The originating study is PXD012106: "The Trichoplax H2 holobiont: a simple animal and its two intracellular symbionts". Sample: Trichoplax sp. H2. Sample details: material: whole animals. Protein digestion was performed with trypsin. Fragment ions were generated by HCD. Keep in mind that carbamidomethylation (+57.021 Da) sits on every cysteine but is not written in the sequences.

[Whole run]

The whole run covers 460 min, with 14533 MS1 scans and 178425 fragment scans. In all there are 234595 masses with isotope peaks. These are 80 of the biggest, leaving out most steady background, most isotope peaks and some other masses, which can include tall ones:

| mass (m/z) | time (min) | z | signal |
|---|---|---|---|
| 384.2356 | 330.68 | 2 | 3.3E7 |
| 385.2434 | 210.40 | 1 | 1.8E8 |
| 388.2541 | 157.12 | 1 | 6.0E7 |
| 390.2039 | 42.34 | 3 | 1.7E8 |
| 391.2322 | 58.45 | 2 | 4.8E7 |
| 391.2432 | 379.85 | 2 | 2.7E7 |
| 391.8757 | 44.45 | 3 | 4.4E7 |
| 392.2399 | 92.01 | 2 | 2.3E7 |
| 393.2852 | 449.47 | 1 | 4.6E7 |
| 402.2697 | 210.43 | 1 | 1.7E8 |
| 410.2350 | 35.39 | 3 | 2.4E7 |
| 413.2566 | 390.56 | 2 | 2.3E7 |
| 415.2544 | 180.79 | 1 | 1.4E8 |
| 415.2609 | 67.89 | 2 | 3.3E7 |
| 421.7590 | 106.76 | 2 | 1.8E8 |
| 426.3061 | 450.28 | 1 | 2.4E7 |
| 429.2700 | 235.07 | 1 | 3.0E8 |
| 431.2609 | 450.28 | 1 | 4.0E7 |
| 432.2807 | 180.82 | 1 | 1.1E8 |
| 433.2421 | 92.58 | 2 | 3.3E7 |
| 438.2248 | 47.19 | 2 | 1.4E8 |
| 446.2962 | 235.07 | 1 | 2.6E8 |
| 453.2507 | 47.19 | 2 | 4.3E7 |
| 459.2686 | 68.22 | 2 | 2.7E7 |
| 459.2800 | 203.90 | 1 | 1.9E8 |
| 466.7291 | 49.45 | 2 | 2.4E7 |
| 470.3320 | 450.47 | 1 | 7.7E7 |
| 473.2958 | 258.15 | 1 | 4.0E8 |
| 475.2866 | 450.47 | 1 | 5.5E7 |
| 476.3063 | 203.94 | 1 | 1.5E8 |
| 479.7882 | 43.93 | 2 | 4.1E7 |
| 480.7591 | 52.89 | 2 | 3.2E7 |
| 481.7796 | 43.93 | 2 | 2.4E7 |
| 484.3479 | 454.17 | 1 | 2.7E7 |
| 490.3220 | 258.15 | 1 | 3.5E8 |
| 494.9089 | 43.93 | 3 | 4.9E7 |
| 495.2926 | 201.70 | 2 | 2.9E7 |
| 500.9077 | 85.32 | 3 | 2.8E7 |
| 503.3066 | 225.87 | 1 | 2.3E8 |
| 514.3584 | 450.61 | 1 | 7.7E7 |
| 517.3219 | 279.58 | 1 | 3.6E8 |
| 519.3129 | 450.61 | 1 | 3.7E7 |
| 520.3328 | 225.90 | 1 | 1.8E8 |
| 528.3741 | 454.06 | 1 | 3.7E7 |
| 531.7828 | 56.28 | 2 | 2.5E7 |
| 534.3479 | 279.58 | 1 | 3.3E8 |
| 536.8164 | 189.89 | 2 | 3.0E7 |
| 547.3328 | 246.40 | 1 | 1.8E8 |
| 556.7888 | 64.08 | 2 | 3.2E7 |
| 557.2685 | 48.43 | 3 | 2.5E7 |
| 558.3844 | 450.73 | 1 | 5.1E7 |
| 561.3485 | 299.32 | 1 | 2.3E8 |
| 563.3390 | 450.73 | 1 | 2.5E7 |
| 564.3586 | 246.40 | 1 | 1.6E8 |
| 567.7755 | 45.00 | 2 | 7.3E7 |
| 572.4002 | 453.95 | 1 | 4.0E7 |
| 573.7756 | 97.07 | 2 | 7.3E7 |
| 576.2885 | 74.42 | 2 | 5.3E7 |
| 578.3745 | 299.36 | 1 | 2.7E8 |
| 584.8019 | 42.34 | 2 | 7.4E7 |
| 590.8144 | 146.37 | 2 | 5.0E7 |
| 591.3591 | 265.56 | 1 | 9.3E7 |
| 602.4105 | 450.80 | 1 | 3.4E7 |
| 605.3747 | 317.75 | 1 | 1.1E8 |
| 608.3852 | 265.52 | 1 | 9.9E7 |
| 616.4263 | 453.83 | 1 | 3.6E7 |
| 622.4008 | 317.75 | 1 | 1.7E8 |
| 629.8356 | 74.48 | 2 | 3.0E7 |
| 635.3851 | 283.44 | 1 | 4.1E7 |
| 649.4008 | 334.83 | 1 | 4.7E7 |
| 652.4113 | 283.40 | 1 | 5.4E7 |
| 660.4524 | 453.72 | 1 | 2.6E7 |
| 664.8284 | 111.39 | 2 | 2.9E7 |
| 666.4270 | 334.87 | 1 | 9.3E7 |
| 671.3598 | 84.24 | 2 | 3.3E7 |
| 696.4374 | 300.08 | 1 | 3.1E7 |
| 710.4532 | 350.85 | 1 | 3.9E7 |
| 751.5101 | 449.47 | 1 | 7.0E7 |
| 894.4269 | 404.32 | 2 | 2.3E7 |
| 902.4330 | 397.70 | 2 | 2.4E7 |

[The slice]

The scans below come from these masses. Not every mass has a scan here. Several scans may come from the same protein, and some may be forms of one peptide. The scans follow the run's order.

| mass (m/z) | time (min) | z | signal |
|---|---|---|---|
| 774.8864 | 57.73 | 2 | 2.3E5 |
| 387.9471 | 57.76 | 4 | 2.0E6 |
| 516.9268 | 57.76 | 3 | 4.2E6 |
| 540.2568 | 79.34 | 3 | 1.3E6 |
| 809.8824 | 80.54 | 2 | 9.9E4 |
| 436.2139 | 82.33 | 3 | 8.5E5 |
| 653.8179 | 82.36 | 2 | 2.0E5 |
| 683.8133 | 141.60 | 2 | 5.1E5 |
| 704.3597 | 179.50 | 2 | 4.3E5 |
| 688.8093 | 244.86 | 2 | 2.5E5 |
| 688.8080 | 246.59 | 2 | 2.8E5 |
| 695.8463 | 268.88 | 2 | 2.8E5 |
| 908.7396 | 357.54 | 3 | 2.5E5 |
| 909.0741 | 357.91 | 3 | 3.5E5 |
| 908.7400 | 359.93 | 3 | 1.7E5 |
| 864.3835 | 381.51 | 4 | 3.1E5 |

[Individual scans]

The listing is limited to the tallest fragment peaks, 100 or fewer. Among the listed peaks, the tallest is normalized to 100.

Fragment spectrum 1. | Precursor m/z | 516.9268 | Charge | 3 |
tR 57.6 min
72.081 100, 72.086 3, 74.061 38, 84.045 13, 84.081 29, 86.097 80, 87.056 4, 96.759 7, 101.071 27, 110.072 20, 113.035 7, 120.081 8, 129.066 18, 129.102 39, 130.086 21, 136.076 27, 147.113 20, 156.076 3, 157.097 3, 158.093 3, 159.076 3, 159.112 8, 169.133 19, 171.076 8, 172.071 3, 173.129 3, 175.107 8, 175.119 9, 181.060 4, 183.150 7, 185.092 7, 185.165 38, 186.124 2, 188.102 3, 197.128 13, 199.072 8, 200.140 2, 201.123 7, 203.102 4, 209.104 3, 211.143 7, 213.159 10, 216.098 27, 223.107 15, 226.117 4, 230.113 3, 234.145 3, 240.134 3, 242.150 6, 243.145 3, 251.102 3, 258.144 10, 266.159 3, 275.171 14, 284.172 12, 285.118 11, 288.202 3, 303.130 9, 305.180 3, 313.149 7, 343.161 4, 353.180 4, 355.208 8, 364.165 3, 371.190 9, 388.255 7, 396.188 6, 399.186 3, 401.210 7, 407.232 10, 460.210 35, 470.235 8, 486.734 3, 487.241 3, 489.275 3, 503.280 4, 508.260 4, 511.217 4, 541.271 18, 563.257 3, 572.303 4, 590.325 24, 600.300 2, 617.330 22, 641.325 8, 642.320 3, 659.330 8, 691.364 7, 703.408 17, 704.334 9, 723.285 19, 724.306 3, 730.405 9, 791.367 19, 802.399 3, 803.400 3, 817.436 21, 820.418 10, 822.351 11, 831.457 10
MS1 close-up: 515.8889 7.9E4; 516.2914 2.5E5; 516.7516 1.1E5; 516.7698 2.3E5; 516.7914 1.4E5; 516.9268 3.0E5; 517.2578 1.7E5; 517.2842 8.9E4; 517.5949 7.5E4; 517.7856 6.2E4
Peak annotations: 147.113 [y1]; 74.061 [y1 2+]; 284.172 [y2]; 355.208 [y3]; 470.235 [y4]; 541.271 [y5]; 704.334 [y6]; 791.367 [y7]; 396.188 [y7 2+]; 243.145 [b2]; 230.113 [b4 2+]; 572.303 [b5]; 659.330 [b6]; 129.102 [y1-H2O]; 130.086 [y1-NH3]; 266.159 [y2-H2O]; 226.117 [b2-NH3]; 641.325 [b6-H2O]; 371.190 [b7-NH3 2+]; 87.056 [a1]; 72.081 [imm. V]; 84.081 [imm. K-NH3]; 86.097 [imm. L/I]; 110.072 [imm. H]; 136.076 [imm. Y]
Match: NKTDISVSYADAHK
Match probability: 99%
Other possibilities: none close
Source protein: RRM domain-containing protein (TRIADDRAFT_63986, B3S0L3, Trichoplax adhaerens)

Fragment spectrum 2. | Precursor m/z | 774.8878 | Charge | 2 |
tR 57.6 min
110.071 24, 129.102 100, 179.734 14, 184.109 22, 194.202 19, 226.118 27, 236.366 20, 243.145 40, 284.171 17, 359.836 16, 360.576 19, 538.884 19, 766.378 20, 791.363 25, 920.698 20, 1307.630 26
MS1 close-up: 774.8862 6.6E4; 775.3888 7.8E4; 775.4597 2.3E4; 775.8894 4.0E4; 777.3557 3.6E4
The same neutral mass as scan 1, at another charge and at about the same time. The peaks in common include that scan's b2, y2 and y7.
Peak annotations: 284.171 [y2]; 791.363 [y7]; 243.145 [b2]; 129.102 [y1-H2O]; 226.118 [b2-NH3]; 766.378 [parent-NH3 2+]; 110.071 [imm. H]
Match: NKTDISVSYADAHK
Match probability: 60%
Other possibilities: none close
Source protein: RRM domain-containing protein (TRIADDRAFT_63986, B3S0L3, Trichoplax adhaerens), if the peptide is right

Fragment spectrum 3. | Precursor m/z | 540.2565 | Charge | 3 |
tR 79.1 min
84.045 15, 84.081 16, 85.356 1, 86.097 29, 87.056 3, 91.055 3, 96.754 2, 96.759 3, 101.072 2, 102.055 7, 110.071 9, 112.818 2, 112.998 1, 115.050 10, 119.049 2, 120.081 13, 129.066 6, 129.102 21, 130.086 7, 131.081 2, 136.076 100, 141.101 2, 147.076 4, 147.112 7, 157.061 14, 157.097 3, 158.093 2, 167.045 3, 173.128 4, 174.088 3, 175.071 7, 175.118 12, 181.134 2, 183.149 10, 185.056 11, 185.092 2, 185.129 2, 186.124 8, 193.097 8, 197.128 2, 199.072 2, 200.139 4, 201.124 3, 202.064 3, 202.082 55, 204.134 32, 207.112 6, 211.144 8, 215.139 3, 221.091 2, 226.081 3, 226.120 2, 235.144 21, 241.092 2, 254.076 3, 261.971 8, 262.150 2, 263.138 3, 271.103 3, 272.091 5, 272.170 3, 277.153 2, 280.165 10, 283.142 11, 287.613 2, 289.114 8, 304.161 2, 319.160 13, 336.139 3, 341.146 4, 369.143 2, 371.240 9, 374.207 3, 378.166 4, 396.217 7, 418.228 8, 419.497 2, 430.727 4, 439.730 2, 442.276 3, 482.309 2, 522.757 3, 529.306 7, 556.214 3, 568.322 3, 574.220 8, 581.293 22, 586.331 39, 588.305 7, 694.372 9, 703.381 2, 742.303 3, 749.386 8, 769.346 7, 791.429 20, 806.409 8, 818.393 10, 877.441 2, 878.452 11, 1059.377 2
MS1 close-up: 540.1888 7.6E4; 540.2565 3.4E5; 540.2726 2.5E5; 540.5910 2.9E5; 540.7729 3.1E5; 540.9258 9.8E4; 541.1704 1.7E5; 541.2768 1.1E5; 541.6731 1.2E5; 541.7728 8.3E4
Peak annotations: 175.118 [y1]; 371.240 [y3]; 186.124 [y3 2+]; 442.276 [y4]; 529.306 [y5]; 586.331 [y6]; 749.386 [y7]; 806.409 [y8]; 877.441 [y9]; 175.071 [b2]; 289.114 [b4]; 574.220 [b9]; 742.303 [b11]; 158.093 [y1-NH3]; 568.322 [y6-H2O]; 157.061 [b2-H2O]; 271.103 [b4-H2O]; 556.214 [b9-H2O]; 147.076 [a2]; 136.076 [imm. Y]
Match: SSGGGGGGGPAAGYGSAPVR
Match probability: 99%
Other possibilities: none close
Source protein: RRM domain-containing protein (TRIADDRAFT_63986, B3S0L3, Trichoplax adhaerens)
Another precursor seems to contribute: SNSPIYVDGK, 2+, precursor 540.27. Ions: 147.112 [y1]; 202.082 [b2]; 204.134 [y2]; 319.160 [y3]; 418.228 [y4]; 581.293 [y5]; 694.372 [y6]; 791.429 [y7]; 878.452 [y8]

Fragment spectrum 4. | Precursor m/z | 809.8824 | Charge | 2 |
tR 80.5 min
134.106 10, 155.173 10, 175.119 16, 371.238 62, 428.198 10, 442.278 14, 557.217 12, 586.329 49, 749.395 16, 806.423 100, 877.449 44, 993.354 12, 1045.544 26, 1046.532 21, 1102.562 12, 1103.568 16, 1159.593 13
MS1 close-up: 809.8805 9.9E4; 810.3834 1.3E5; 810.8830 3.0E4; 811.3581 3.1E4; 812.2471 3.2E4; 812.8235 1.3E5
The same neutral mass as scan 3, at another charge. Recurring here: scan 3's y1, y3, y4, y6, y7, y8 and y9.
Peak annotations: 175.119 [y1]; 371.238 [y3]; 442.278 [y4]; 586.329 [y6]; 749.395 [y7]; 806.423 [y8]; 877.449 [y9]; 1045.544 [y11]; 1102.562 [y12]; 1159.593 [y13]; 1103.568 [y12 isotope]
Match: SSGGGGGGGPAAGYGSAPVR
Match probability: 99%
Other possibilities: none close
Source protein: RRM domain-containing protein (TRIADDRAFT_63986, B3S0L3, Trichoplax adhaerens)

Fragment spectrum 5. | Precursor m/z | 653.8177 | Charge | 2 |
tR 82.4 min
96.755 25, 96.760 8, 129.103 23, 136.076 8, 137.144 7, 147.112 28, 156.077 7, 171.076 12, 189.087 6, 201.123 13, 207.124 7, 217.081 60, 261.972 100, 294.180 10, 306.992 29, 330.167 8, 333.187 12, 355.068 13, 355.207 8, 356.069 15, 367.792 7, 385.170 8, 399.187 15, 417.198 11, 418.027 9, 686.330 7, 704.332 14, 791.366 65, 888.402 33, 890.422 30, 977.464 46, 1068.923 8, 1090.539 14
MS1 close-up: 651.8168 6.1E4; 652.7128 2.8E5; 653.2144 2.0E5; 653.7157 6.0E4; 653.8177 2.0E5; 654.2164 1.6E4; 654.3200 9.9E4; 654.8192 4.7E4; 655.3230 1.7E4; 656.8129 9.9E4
Compared with scan 1, this peptide measures about 242.14 Da lighter. The peaks in common include scan 1's y1, y3, y6 and y7. Moved by the same mass: that scan's b5 to 330.167 (b3 here), b6 to 417.198 (b4 here).
Peak annotations: 147.112 [y1]; 355.207 [y3]; 704.332 [y6]; 791.366 [y7]; 890.422 [y8]; 977.464 [y9]; 1090.539 [y10]; 217.081 [b2]; 330.167 [b3]; 417.198 [b4]; 129.103 [y1-H2O]; 686.330 [y6-H2O]; 399.187 [b4-H2O]; 189.087 [a2]; 201.123 [IS internal]; 136.076 [imm. Y]
Match: TDISVSYADAHK
Match probability: 99%
Other possibilities: none close
Source protein: RRM domain-containing protein (TRIADDRAFT_63986, B3S0L3, Trichoplax adhaerens)

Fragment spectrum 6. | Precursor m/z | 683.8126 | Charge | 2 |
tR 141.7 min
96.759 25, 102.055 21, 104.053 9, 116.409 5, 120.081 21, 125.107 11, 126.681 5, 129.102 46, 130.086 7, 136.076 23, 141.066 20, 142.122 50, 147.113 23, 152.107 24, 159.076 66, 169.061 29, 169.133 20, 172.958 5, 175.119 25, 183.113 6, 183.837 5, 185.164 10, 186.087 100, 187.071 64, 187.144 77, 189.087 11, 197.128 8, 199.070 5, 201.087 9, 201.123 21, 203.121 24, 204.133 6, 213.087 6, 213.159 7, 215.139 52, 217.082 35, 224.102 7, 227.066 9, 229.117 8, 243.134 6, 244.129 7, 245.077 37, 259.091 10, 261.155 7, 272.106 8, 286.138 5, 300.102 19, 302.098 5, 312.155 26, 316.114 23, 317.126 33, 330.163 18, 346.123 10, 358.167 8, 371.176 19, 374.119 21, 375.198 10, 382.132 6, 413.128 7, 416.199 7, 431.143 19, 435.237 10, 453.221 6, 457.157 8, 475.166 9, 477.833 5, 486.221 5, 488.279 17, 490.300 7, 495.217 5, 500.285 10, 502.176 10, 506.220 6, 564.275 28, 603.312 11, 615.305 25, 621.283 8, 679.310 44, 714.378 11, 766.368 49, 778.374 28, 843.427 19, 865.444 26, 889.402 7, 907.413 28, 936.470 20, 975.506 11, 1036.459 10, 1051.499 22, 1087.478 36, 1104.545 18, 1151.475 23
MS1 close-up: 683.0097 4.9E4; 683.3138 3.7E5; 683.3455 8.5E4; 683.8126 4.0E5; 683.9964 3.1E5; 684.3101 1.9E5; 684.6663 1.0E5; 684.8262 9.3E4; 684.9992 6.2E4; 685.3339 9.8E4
Peak annotations: 147.113 [y1]; 261.155 [y2]; 375.198 [y3]; 488.279 [y4]; 603.312 [y5]; 766.368 [y6]; 865.444 [y7]; 936.470 [y8]; 1051.499 [y9]; 187.071 [b2]; 316.114 [b3]; 431.143 [b4]; 502.176 [b5]; 129.102 [y1-H2O]; 130.086 [y1-NH3]; 244.129 [y2-NH3]; 358.167 [y3-NH3]; 169.061 [b2-H2O]; 413.128 [b4-H2O]; 159.076 [a2]; 286.138 [DAV internal]; 506.220 [YDLN internal]; 102.055 [imm. E]; 136.076 [imm. Y]
Match: DAEDAVYDLNNK
Match probability: 99%
Other possibilities: none close
Source protein: RRM domain-containing protein (TRIADDRAFT_63986, B3S0L3, Trichoplax adhaerens)
Another precursor seems to contribute: ANMVEGSGSLEDQLENTKK, 3+, precursor 684.00. Ions: 186.087 [b2]; 317.126 [b3]; 416.199 [b4]; 490.300 [y4]; 975.506 [y8]; 1104.545 [y9]

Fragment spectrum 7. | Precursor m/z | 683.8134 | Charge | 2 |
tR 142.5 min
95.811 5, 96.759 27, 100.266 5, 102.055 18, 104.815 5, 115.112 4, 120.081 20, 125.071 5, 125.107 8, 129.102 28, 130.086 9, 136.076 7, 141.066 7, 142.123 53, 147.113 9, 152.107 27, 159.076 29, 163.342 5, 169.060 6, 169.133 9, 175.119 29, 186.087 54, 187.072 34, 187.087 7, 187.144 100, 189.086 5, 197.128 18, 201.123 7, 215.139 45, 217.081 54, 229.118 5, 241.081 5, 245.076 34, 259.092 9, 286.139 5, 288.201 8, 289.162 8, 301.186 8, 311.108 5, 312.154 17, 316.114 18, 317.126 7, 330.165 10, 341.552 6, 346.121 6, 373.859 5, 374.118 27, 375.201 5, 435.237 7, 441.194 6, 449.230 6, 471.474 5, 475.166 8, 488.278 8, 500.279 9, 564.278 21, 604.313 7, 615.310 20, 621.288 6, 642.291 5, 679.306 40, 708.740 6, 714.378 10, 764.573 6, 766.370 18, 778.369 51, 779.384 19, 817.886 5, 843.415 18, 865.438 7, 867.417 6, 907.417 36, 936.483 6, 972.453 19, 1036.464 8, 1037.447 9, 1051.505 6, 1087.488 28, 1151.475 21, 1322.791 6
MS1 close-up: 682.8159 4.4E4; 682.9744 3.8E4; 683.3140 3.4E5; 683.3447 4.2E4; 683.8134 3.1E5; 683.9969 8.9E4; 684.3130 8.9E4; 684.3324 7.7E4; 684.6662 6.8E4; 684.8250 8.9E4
Same precursor as scan 6. Recurring here: scan 6's b3, y1, y3, y4, y6, y7, y8 and y9.
Peak annotations: 147.113 [y1]; 375.201 [y3]; 488.278 [y4]; 766.370 [y6]; 865.438 [y7]; 936.483 [y8]; 1051.505 [y9]; 187.072 [b2]; 316.114 [b3]; 129.102 [y1-H2O]; 130.086 [y1-NH3]; 169.060 [b2-H2O]; 159.076 [a2]; 102.055 [imm. E]; 136.076 [imm. Y]
Match: DAEDAVYDLNNK
Match probability: 90%
Other possibilities: none close
Source protein: RRM domain-containing protein (TRIADDRAFT_63986, B3S0L3, Trichoplax adhaerens)

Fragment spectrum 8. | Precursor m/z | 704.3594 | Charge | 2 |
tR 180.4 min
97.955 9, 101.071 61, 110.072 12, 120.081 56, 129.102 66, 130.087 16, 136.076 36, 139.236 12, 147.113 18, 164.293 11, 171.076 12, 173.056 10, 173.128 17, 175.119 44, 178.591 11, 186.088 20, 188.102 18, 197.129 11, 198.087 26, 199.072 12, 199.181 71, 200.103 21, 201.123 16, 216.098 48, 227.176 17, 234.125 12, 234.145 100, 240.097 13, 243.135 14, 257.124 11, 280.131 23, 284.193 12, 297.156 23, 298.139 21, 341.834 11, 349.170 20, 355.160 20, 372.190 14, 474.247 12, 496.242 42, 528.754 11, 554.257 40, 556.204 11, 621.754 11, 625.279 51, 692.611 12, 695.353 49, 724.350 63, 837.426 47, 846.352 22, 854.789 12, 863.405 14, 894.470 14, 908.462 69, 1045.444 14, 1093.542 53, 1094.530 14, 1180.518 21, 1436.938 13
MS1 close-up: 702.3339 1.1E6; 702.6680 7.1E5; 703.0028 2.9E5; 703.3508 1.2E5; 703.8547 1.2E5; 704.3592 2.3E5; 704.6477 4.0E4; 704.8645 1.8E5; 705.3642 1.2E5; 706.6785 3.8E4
Peak annotations: 147.113 [y1]; 234.145 [y2]; 349.170 [y3]; 496.242 [y4]; 625.279 [y5]; 724.350 [y6]; 837.426 [y7]; 908.462 [y8]; 1093.542 [y10]; 216.098 [b2]; 372.190 [b4]; 129.102 [y1-H2O]; 130.087 [y1-NH3]; 198.087 [b2-H2O]; 199.072 [b2-NH3]; 297.156 [b3-H2O]; 298.139 [b3-NH3]; 355.160 [b4-NH3]; 554.257 [b6-NH3]; 894.470 [b9-H2O]; 101.071 [a1]; 188.102 [a2]; 695.353 [parent-H2O 2+]; 186.088 [GQ internal]; 200.103 [QA internal]; 257.124 [GQA internal]; 120.081 [imm. F]
Match: QSVGQAIVEFDSK
Match probability: 99%
Other possibilities: none close
Source protein: RRM domain-containing protein (TRIADDRAFT_63986, B3S0L3, Trichoplax adhaerens)

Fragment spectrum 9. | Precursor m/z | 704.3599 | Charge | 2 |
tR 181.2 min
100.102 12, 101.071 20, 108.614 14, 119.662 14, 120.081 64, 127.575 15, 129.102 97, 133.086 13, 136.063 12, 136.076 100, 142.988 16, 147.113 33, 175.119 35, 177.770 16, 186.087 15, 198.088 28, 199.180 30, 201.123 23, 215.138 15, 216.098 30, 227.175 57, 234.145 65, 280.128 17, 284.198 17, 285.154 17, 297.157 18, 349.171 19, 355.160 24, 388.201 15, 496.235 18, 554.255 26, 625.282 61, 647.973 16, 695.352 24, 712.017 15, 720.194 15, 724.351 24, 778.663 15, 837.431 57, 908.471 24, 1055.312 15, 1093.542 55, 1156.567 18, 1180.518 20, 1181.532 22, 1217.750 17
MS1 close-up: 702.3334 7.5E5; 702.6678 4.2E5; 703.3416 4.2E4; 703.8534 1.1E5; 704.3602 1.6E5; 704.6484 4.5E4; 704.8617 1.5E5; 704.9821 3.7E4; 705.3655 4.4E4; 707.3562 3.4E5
The same precursor as scan 8. Recurring here: scan 8's y2, y3, y4, y5, y6, y7, y8 and y10.
Peak annotations: 147.113 [y1]; 234.145 [y2]; 349.171 [y3]; 496.235 [y4]; 625.282 [y5]; 724.351 [y6]; 837.431 [y7]; 908.471 [y8]; 1093.542 [y10]; 216.098 [b2]; 129.102 [y1-H2O]; 198.088 [b2-H2O]; 297.157 [b3-H2O]; 355.160 [b4-NH3]; 554.255 [b6-NH3]; 1156.567 [b11-H2O]; 101.071 [a1]; 695.352 [parent-H2O 2+]; 186.087 [GQ internal]; 284.198 [AIV internal]; 285.154 [VGQ internal]; 120.081 [imm. F]
Match: QSVGQAIVEFDSK
Match probability: 99%
Other possibilities: none close
Source protein: RRM domain-containing protein (TRIADDRAFT_63986, B3S0L3, Trichoplax adhaerens)

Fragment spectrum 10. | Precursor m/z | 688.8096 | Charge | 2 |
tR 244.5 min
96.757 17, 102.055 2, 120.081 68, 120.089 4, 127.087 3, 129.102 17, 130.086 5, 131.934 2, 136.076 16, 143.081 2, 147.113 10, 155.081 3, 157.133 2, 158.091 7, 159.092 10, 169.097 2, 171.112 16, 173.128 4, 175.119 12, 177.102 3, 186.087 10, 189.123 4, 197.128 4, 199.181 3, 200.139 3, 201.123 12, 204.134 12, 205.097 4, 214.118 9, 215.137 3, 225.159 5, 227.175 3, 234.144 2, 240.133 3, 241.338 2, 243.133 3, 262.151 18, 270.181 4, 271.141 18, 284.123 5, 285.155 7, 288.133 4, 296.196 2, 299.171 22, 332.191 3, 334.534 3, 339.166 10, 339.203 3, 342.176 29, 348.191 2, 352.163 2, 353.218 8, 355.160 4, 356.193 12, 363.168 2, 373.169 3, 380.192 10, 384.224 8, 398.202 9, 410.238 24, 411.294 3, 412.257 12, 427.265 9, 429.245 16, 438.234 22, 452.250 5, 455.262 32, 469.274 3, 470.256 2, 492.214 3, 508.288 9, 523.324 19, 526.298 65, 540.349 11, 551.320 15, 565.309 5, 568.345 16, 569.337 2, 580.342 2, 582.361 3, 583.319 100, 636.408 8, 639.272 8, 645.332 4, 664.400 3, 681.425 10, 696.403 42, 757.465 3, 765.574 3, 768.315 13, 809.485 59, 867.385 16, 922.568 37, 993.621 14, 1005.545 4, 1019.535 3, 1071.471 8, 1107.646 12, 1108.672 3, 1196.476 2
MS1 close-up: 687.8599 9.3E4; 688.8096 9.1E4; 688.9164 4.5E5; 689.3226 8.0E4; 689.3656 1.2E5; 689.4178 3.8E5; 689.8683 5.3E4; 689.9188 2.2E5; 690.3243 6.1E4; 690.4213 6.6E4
Peak annotations: 175.119 [y1]; 262.151 [y2]; 639.272 [y5]; 768.315 [y6]; 867.385 [y7]; 1071.471 [y9]; 363.168 [b4]; 158.091 [y1-NH3]; 288.133 [b3-H2O]; 102.055 [imm. E]; 120.081 [imm. F]
Match: GTFGFVEFDDSR
Match probability: 90%
Other possibilities: none close
Source protein: RRM domain-containing protein (TRIADDRAFT_63986, B3S0L3, Trichoplax adhaerens)
Another precursor seems to contribute: IGVNAILLGPPGAGK, 2+, precursor 688.92. Ions: 147.113 [y1]; 171.112 [b2]; 204.134 [y2]; 270.181 [b3]; 332.191 [y4]; 384.224 [b4]; 429.245 [y5]; 455.262 [b5]; 526.298 [y6]; 568.345 [b6]; 583.319 [y7]; 681.425 [b7]; 696.403 [y8]; 809.485 [y9]; 922.568 [y10]; 1107.646 [y12]

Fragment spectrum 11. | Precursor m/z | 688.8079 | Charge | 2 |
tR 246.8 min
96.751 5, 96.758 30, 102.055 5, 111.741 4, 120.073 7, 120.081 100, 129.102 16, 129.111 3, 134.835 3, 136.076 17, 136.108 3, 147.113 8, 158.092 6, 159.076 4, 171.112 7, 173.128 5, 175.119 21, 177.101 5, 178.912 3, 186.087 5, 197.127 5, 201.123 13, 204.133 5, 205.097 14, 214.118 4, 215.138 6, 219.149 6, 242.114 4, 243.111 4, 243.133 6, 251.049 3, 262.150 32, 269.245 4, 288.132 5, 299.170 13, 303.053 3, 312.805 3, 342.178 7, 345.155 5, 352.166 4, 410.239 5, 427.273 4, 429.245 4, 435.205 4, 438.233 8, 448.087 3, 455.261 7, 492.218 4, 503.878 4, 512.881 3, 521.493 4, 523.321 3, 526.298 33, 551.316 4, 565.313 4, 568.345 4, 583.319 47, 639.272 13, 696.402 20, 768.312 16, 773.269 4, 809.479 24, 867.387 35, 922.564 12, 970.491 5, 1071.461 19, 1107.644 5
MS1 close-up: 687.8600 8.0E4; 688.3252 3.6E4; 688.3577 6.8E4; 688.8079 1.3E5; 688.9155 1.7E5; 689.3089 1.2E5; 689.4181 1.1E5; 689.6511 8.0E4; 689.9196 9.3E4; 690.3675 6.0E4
Same precursor as scan 10, but 2 min later. Shared peaks include scan 10's y1, y2, y5, y6 and y7.
Peak annotations: 175.119 [y1]; 262.150 [y2]; 639.272 [y5]; 768.312 [y6]; 867.387 [y7]; 159.076 [b2]; 158.092 [y1-NH3]; 288.132 [b3-H2O]; 345.155 [b4-H2O]; 492.218 [b5-H2O]; 352.166 [FGF internal]; 102.055 [imm. E]; 120.081 [imm. F]
Match: GTFGFVEFDDSR
Match probability: 99%
Other possibilities: none close
Source protein: RRM domain-containing protein (TRIADDRAFT_63986, B3S0L3, Trichoplax adhaerens)
Another precursor seems to contribute: IGVNAILLGPPGAGK, 2+, precursor 688.92. Ions: 147.113 [y1]; 171.112 [b2]; 204.133 [y2]; 429.245 [y5]; 455.261 [b5]; 526.298 [y6]; 568.345 [b6]; 583.319 [y7]; 696.402 [y8]; 922.564 [y10]; 1107.644 [y12]

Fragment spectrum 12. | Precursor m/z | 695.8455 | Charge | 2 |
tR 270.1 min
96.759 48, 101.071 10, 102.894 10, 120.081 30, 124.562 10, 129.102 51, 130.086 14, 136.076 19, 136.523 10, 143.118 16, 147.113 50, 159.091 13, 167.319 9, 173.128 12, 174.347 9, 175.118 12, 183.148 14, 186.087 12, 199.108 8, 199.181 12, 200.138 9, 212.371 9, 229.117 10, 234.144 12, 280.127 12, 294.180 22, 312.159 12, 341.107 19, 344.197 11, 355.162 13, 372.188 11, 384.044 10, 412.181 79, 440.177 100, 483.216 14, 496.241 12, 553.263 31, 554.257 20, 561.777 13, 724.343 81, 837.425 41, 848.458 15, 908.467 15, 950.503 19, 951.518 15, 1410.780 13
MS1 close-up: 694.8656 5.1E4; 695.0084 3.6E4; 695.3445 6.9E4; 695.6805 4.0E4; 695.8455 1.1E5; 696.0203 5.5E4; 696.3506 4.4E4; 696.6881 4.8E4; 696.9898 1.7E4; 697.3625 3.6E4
Against scan 8, the neutral mass is about 17.03 Da lighter. Recurring here: that scan's y1, y2, y4, y6, y7 and y8. Shifted by that mass: scan 8's b4 to 355.162.
Peak annotations: 147.113 [y1]; 234.144 [y2]; 496.241 [y4]; 724.343 [y6]; 837.425 [y7]; 908.467 [y8]; 355.162 [b4]; 483.216 [b5]; 554.257 [b6]; 129.102 [y1-H2O]; 130.086 [y1-NH3]; 280.127 [b3-H2O]; 372.188 [SVGQ internal]; 101.071 [imm. Q]; 120.081 [imm. F]
Match: [-17.0265]-QSVGQAIVEFDSK
Match probability: 99%
Other possibilities: none close
Source protein: RRM domain-containing protein (TRIADDRAFT_63986, B3S0L3, Trichoplax adhaerens)

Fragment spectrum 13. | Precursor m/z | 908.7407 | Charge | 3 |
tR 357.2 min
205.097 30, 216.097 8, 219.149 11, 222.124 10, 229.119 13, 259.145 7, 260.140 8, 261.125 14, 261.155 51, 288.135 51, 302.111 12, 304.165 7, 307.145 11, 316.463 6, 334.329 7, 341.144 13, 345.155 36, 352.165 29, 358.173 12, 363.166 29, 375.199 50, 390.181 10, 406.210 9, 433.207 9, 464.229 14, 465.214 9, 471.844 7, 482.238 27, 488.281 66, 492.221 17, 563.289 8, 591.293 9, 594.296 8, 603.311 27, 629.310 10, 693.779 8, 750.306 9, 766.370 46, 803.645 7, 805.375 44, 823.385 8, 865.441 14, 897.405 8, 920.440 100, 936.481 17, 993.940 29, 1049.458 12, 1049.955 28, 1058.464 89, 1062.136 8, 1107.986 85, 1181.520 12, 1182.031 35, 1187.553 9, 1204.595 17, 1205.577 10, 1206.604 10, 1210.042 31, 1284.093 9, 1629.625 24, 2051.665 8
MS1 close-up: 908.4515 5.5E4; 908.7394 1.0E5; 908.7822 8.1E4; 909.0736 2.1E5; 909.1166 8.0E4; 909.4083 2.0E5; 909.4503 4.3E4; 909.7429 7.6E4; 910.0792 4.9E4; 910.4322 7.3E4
Compared with scan 7, this peptide measures about 1357.59 Da heavier. Shared peaks include scan 7's y3, y4, y6, y7 and y8.
Peak annotations: 261.155 [y2]; 375.199 [y3]; 488.281 [y4]; 603.311 [y5]; 766.370 [y6]; 865.441 [y7]; 936.481 [y8]; 805.375 [y14 2+]; 993.940 [y17 2+]; 1058.464 [y18 2+]; 1107.986 [y19 2+]; 1181.520 [y20 2+]; 1210.042 [y21 2+]; 363.166 [b4]; 358.173 [y3-NH3]; 1049.458 [y18-H2O 2+]; 1049.955 [y18-NH3 2+]; 288.135 [b3-H2O]; 345.155 [b4-H2O]; 492.221 [b5-H2O]; 591.293 [b6-H2O]; 205.097 [FG internal]; 229.119 [VE internal]; 304.165 [GFV internal]; 352.165 [FGF internal]; 433.207 [GFVE internal]
Match: GTFGFVEFDDSRDAEDAVYDLNNK
Match probability: 98%
Other possibilities: none close
Source protein: RRM domain-containing protein (TRIADDRAFT_63986, B3S0L3, Trichoplax adhaerens)

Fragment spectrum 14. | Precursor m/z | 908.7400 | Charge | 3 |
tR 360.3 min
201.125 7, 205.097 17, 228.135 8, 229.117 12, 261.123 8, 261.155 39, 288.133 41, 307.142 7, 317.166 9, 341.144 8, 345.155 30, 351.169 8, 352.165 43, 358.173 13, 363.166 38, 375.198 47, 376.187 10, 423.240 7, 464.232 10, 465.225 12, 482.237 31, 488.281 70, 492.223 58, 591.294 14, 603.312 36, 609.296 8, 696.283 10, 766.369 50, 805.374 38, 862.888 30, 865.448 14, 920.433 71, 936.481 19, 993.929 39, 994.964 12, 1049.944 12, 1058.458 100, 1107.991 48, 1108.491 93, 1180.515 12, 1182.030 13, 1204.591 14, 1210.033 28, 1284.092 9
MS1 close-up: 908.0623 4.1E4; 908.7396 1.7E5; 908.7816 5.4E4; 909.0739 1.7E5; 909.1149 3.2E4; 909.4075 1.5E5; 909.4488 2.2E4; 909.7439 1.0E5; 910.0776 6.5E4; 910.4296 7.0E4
The same precursor as scan 13, but 3 min later. Recurring here: scan 13's y6, y7, y8, y14 2+, y17 2+, y18 2+, y19 2+ and y21 2+.
Peak annotations: 261.155 [y2]; 375.198 [y3]; 488.281 [y4]; 603.312 [y5]; 766.369 [y6]; 865.448 [y7]; 936.481 [y8]; 805.374 [y14 2+]; 862.888 [y15 2+]; 993.929 [y17 2+]; 1058.458 [y18 2+]; 1107.991 [y19 2+]; 1210.033 [y21 2+]; 363.166 [b4]; 609.296 [b6]; 358.173 [y3-NH3]; 1049.944 [y18-NH3 2+]; 288.133 [b3-H2O]; 345.155 [b4-H2O]; 492.223 [b5-H2O]; 591.294 [b6-H2O]; 201.125 [VE-CO internal]; 205.097 [FG internal]; 228.135 [LN internal]; 229.117 [VE internal]; 352.165 [FGF internal]; 376.187 [FVE internal]; 1108.491 [y19 2+ isotope]
Match: GTFGFVEFDDSRDAEDAVYDLNNK
Match probability: 98%
Other possibilities: none close
Source protein: RRM domain-containing protein (TRIADDRAFT_63986, B3S0L3, Trichoplax adhaerens)

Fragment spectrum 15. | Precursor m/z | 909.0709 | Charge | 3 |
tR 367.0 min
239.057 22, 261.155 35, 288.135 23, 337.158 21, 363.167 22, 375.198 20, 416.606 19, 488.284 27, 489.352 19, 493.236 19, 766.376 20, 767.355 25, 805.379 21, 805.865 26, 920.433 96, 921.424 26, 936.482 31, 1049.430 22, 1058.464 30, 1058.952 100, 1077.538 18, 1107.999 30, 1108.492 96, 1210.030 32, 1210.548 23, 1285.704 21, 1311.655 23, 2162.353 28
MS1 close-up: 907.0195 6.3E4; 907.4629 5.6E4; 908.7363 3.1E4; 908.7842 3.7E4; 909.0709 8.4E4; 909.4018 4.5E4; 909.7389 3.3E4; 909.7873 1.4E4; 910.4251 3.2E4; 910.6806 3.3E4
Peak annotations: 261.155 [y2]; 375.198 [y3]; 488.284 [y4]; 766.376 [y6]; 936.482 [y8]; 805.379 [y14 2+]; 1058.464 [y18 2+]; 1107.999 [y19 2+]; 1210.030 [y21 2+]; 363.167 [b4]; 288.135 [b3-H2O]; 1108.492 [y19 2+ isotope]
Match: GTFGFVEFDDSRDAEDAVYDLNNK isolated at M+1
Match probability: 35%
Other possibilities: none close
Source protein: RRM domain-containing protein (TRIADDRAFT_63986, B3S0L3, Trichoplax adhaerens), if the peptide is right

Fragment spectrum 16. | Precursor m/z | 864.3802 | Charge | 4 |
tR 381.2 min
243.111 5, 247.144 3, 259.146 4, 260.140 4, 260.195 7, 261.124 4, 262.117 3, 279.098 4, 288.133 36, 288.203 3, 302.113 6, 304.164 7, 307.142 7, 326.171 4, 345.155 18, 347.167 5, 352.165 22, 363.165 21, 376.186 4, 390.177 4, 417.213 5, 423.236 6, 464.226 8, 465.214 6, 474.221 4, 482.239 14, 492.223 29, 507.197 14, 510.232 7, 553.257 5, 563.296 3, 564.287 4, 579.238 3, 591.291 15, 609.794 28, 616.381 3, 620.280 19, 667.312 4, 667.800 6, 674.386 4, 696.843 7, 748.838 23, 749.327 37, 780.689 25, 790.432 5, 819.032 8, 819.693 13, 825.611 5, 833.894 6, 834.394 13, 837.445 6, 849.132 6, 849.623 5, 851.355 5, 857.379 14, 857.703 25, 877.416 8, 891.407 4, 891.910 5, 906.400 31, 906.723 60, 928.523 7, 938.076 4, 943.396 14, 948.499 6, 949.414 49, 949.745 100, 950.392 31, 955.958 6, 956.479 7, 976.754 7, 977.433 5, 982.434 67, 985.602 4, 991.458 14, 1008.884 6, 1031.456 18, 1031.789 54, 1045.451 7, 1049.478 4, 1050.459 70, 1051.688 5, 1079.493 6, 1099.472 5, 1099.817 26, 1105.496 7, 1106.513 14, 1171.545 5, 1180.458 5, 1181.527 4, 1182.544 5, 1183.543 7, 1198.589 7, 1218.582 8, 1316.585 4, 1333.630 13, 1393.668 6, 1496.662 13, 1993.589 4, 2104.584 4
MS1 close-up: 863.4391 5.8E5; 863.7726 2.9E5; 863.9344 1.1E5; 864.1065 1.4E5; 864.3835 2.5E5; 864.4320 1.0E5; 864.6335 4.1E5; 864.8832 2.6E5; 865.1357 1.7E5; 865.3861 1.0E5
Relative to scan 13, the neutral mass is about 730.29 Da heavier. The peaks in common include scan 13's b4. Shifted by that mass: that scan's y2 to 991.458 (y8 here), y3 to 1105.496 (y9 here), y4 to 1218.582 (y10 here), y5 to 1333.630 (y11 here), y6 to 1496.662 (y12 here).
Peak annotations: 347.167 [y3]; 507.197 [y4]; 620.280 [y5]; 749.327 [y6]; 877.416 [y7]; 991.458 [y8]; 1105.496 [y9]; 553.257 [y9 2+]; 1218.582 [y10]; 609.794 [y10 2+]; 1333.630 [y11]; 667.312 [y11 2+]; 1496.662 [y12]; 748.838 [y12 2+]; 833.894 [y14 2+]; 891.407 [y15 2+]; 780.689 [y20 3+]; 819.032 [y21 3+]; 857.379 [y22 3+]; 906.400 [y23 3+]; 949.414 [y24 3+]; 982.434 [y25 3+]; 1031.456 [y26 3+]; 1050.459 [y27 3+]; 1099.472 [y28 3+]; 363.165 [b4]; 510.232 [b5]; 1316.585 [y11-NH3]; 288.133 [b3-H2O]; 345.155 [b4-H2O]; 492.223 [b5-H2O]; 591.291 [b6-H2O]; 482.239 [a5]; 247.144 [FV internal]; 279.098 [YD internal]; 304.164 [GFV internal]; 352.165 [FGF internal]; 376.186 [FVE internal]; 891.910 [y15 2+ isotope]; 949.745 [y24 3+ isotope]; 1031.789 [y26 3+ isotope]
Match: GTFGFVEFDDSRDAEDAVYDLNNKELCGDR
Match probability: 99%
Other possibilities: none close
Source protein: RRM domain-containing protein (TRIADDRAFT_63986, B3S0L3, Trichoplax adhaerens)

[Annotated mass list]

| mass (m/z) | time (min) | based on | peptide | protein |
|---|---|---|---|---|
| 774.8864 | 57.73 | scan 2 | NKTDISVSYADAHK (uncertain) | RRM domain-containing protein (B3S0L3), if the peptide is right |
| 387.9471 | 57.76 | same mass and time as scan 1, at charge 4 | NKTDISVSYADAHK | RRM domain-containing protein (B3S0L3) |
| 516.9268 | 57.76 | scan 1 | NKTDISVSYADAHK | RRM domain-containing protein (B3S0L3) |
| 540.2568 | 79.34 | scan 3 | SSGGGGGGGPAAGYGSAPVR | RRM domain-containing protein (B3S0L3) |
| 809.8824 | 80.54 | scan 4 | SSGGGGGGGPAAGYGSAPVR | RRM domain-containing protein (B3S0L3) |
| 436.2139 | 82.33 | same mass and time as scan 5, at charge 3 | TDISVSYADAHK | RRM domain-containing protein (B3S0L3) |
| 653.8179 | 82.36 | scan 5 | TDISVSYADAHK | RRM domain-containing protein (B3S0L3) |
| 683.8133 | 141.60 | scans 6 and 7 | DAEDAVYDLNNK | RRM domain-containing protein (B3S0L3) |
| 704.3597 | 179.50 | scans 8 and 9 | QSVGQAIVEFDSK | RRM domain-containing protein (B3S0L3) |
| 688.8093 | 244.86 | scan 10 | GTFGFVEFDDSR | RRM domain-containing protein (B3S0L3) |
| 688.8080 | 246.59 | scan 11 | GTFGFVEFDDSR | RRM domain-containing protein (B3S0L3) |
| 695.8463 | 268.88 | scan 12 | [-17.0265]-QSVGQAIVEFDSK | RRM domain-containing protein (B3S0L3) |
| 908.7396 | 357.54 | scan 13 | GTFGFVEFDDSRDAEDAVYDLNNK | RRM domain-containing protein (B3S0L3) |
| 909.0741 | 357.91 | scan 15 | GTFGFVEFDDSRDAEDAVYDLNNK isolated at M+1 (only a guess) | RRM domain-containing protein (B3S0L3), if the peptide is right |
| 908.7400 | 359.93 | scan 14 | GTFGFVEFDDSRDAEDAVYDLNNK | RRM domain-containing protein (B3S0L3) |
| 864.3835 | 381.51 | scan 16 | GTFGFVEFDDSRDAEDAVYDLNNKELCGDR | RRM domain-containing protein (B3S0L3) |

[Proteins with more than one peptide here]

- Scans 1, 3, 4, 5, 6, 7, 8, 9, 10, 11, 12, 13, 14 and 16: 8 peptides of RRM domain-containing protein (TRIADDRAFT_63986, B3S0L3, Trichoplax adhaerens). These scans cover residues 35-64, 92-111 and 136-162 of its 263 residues. Scans 2 and 15 may belong here too.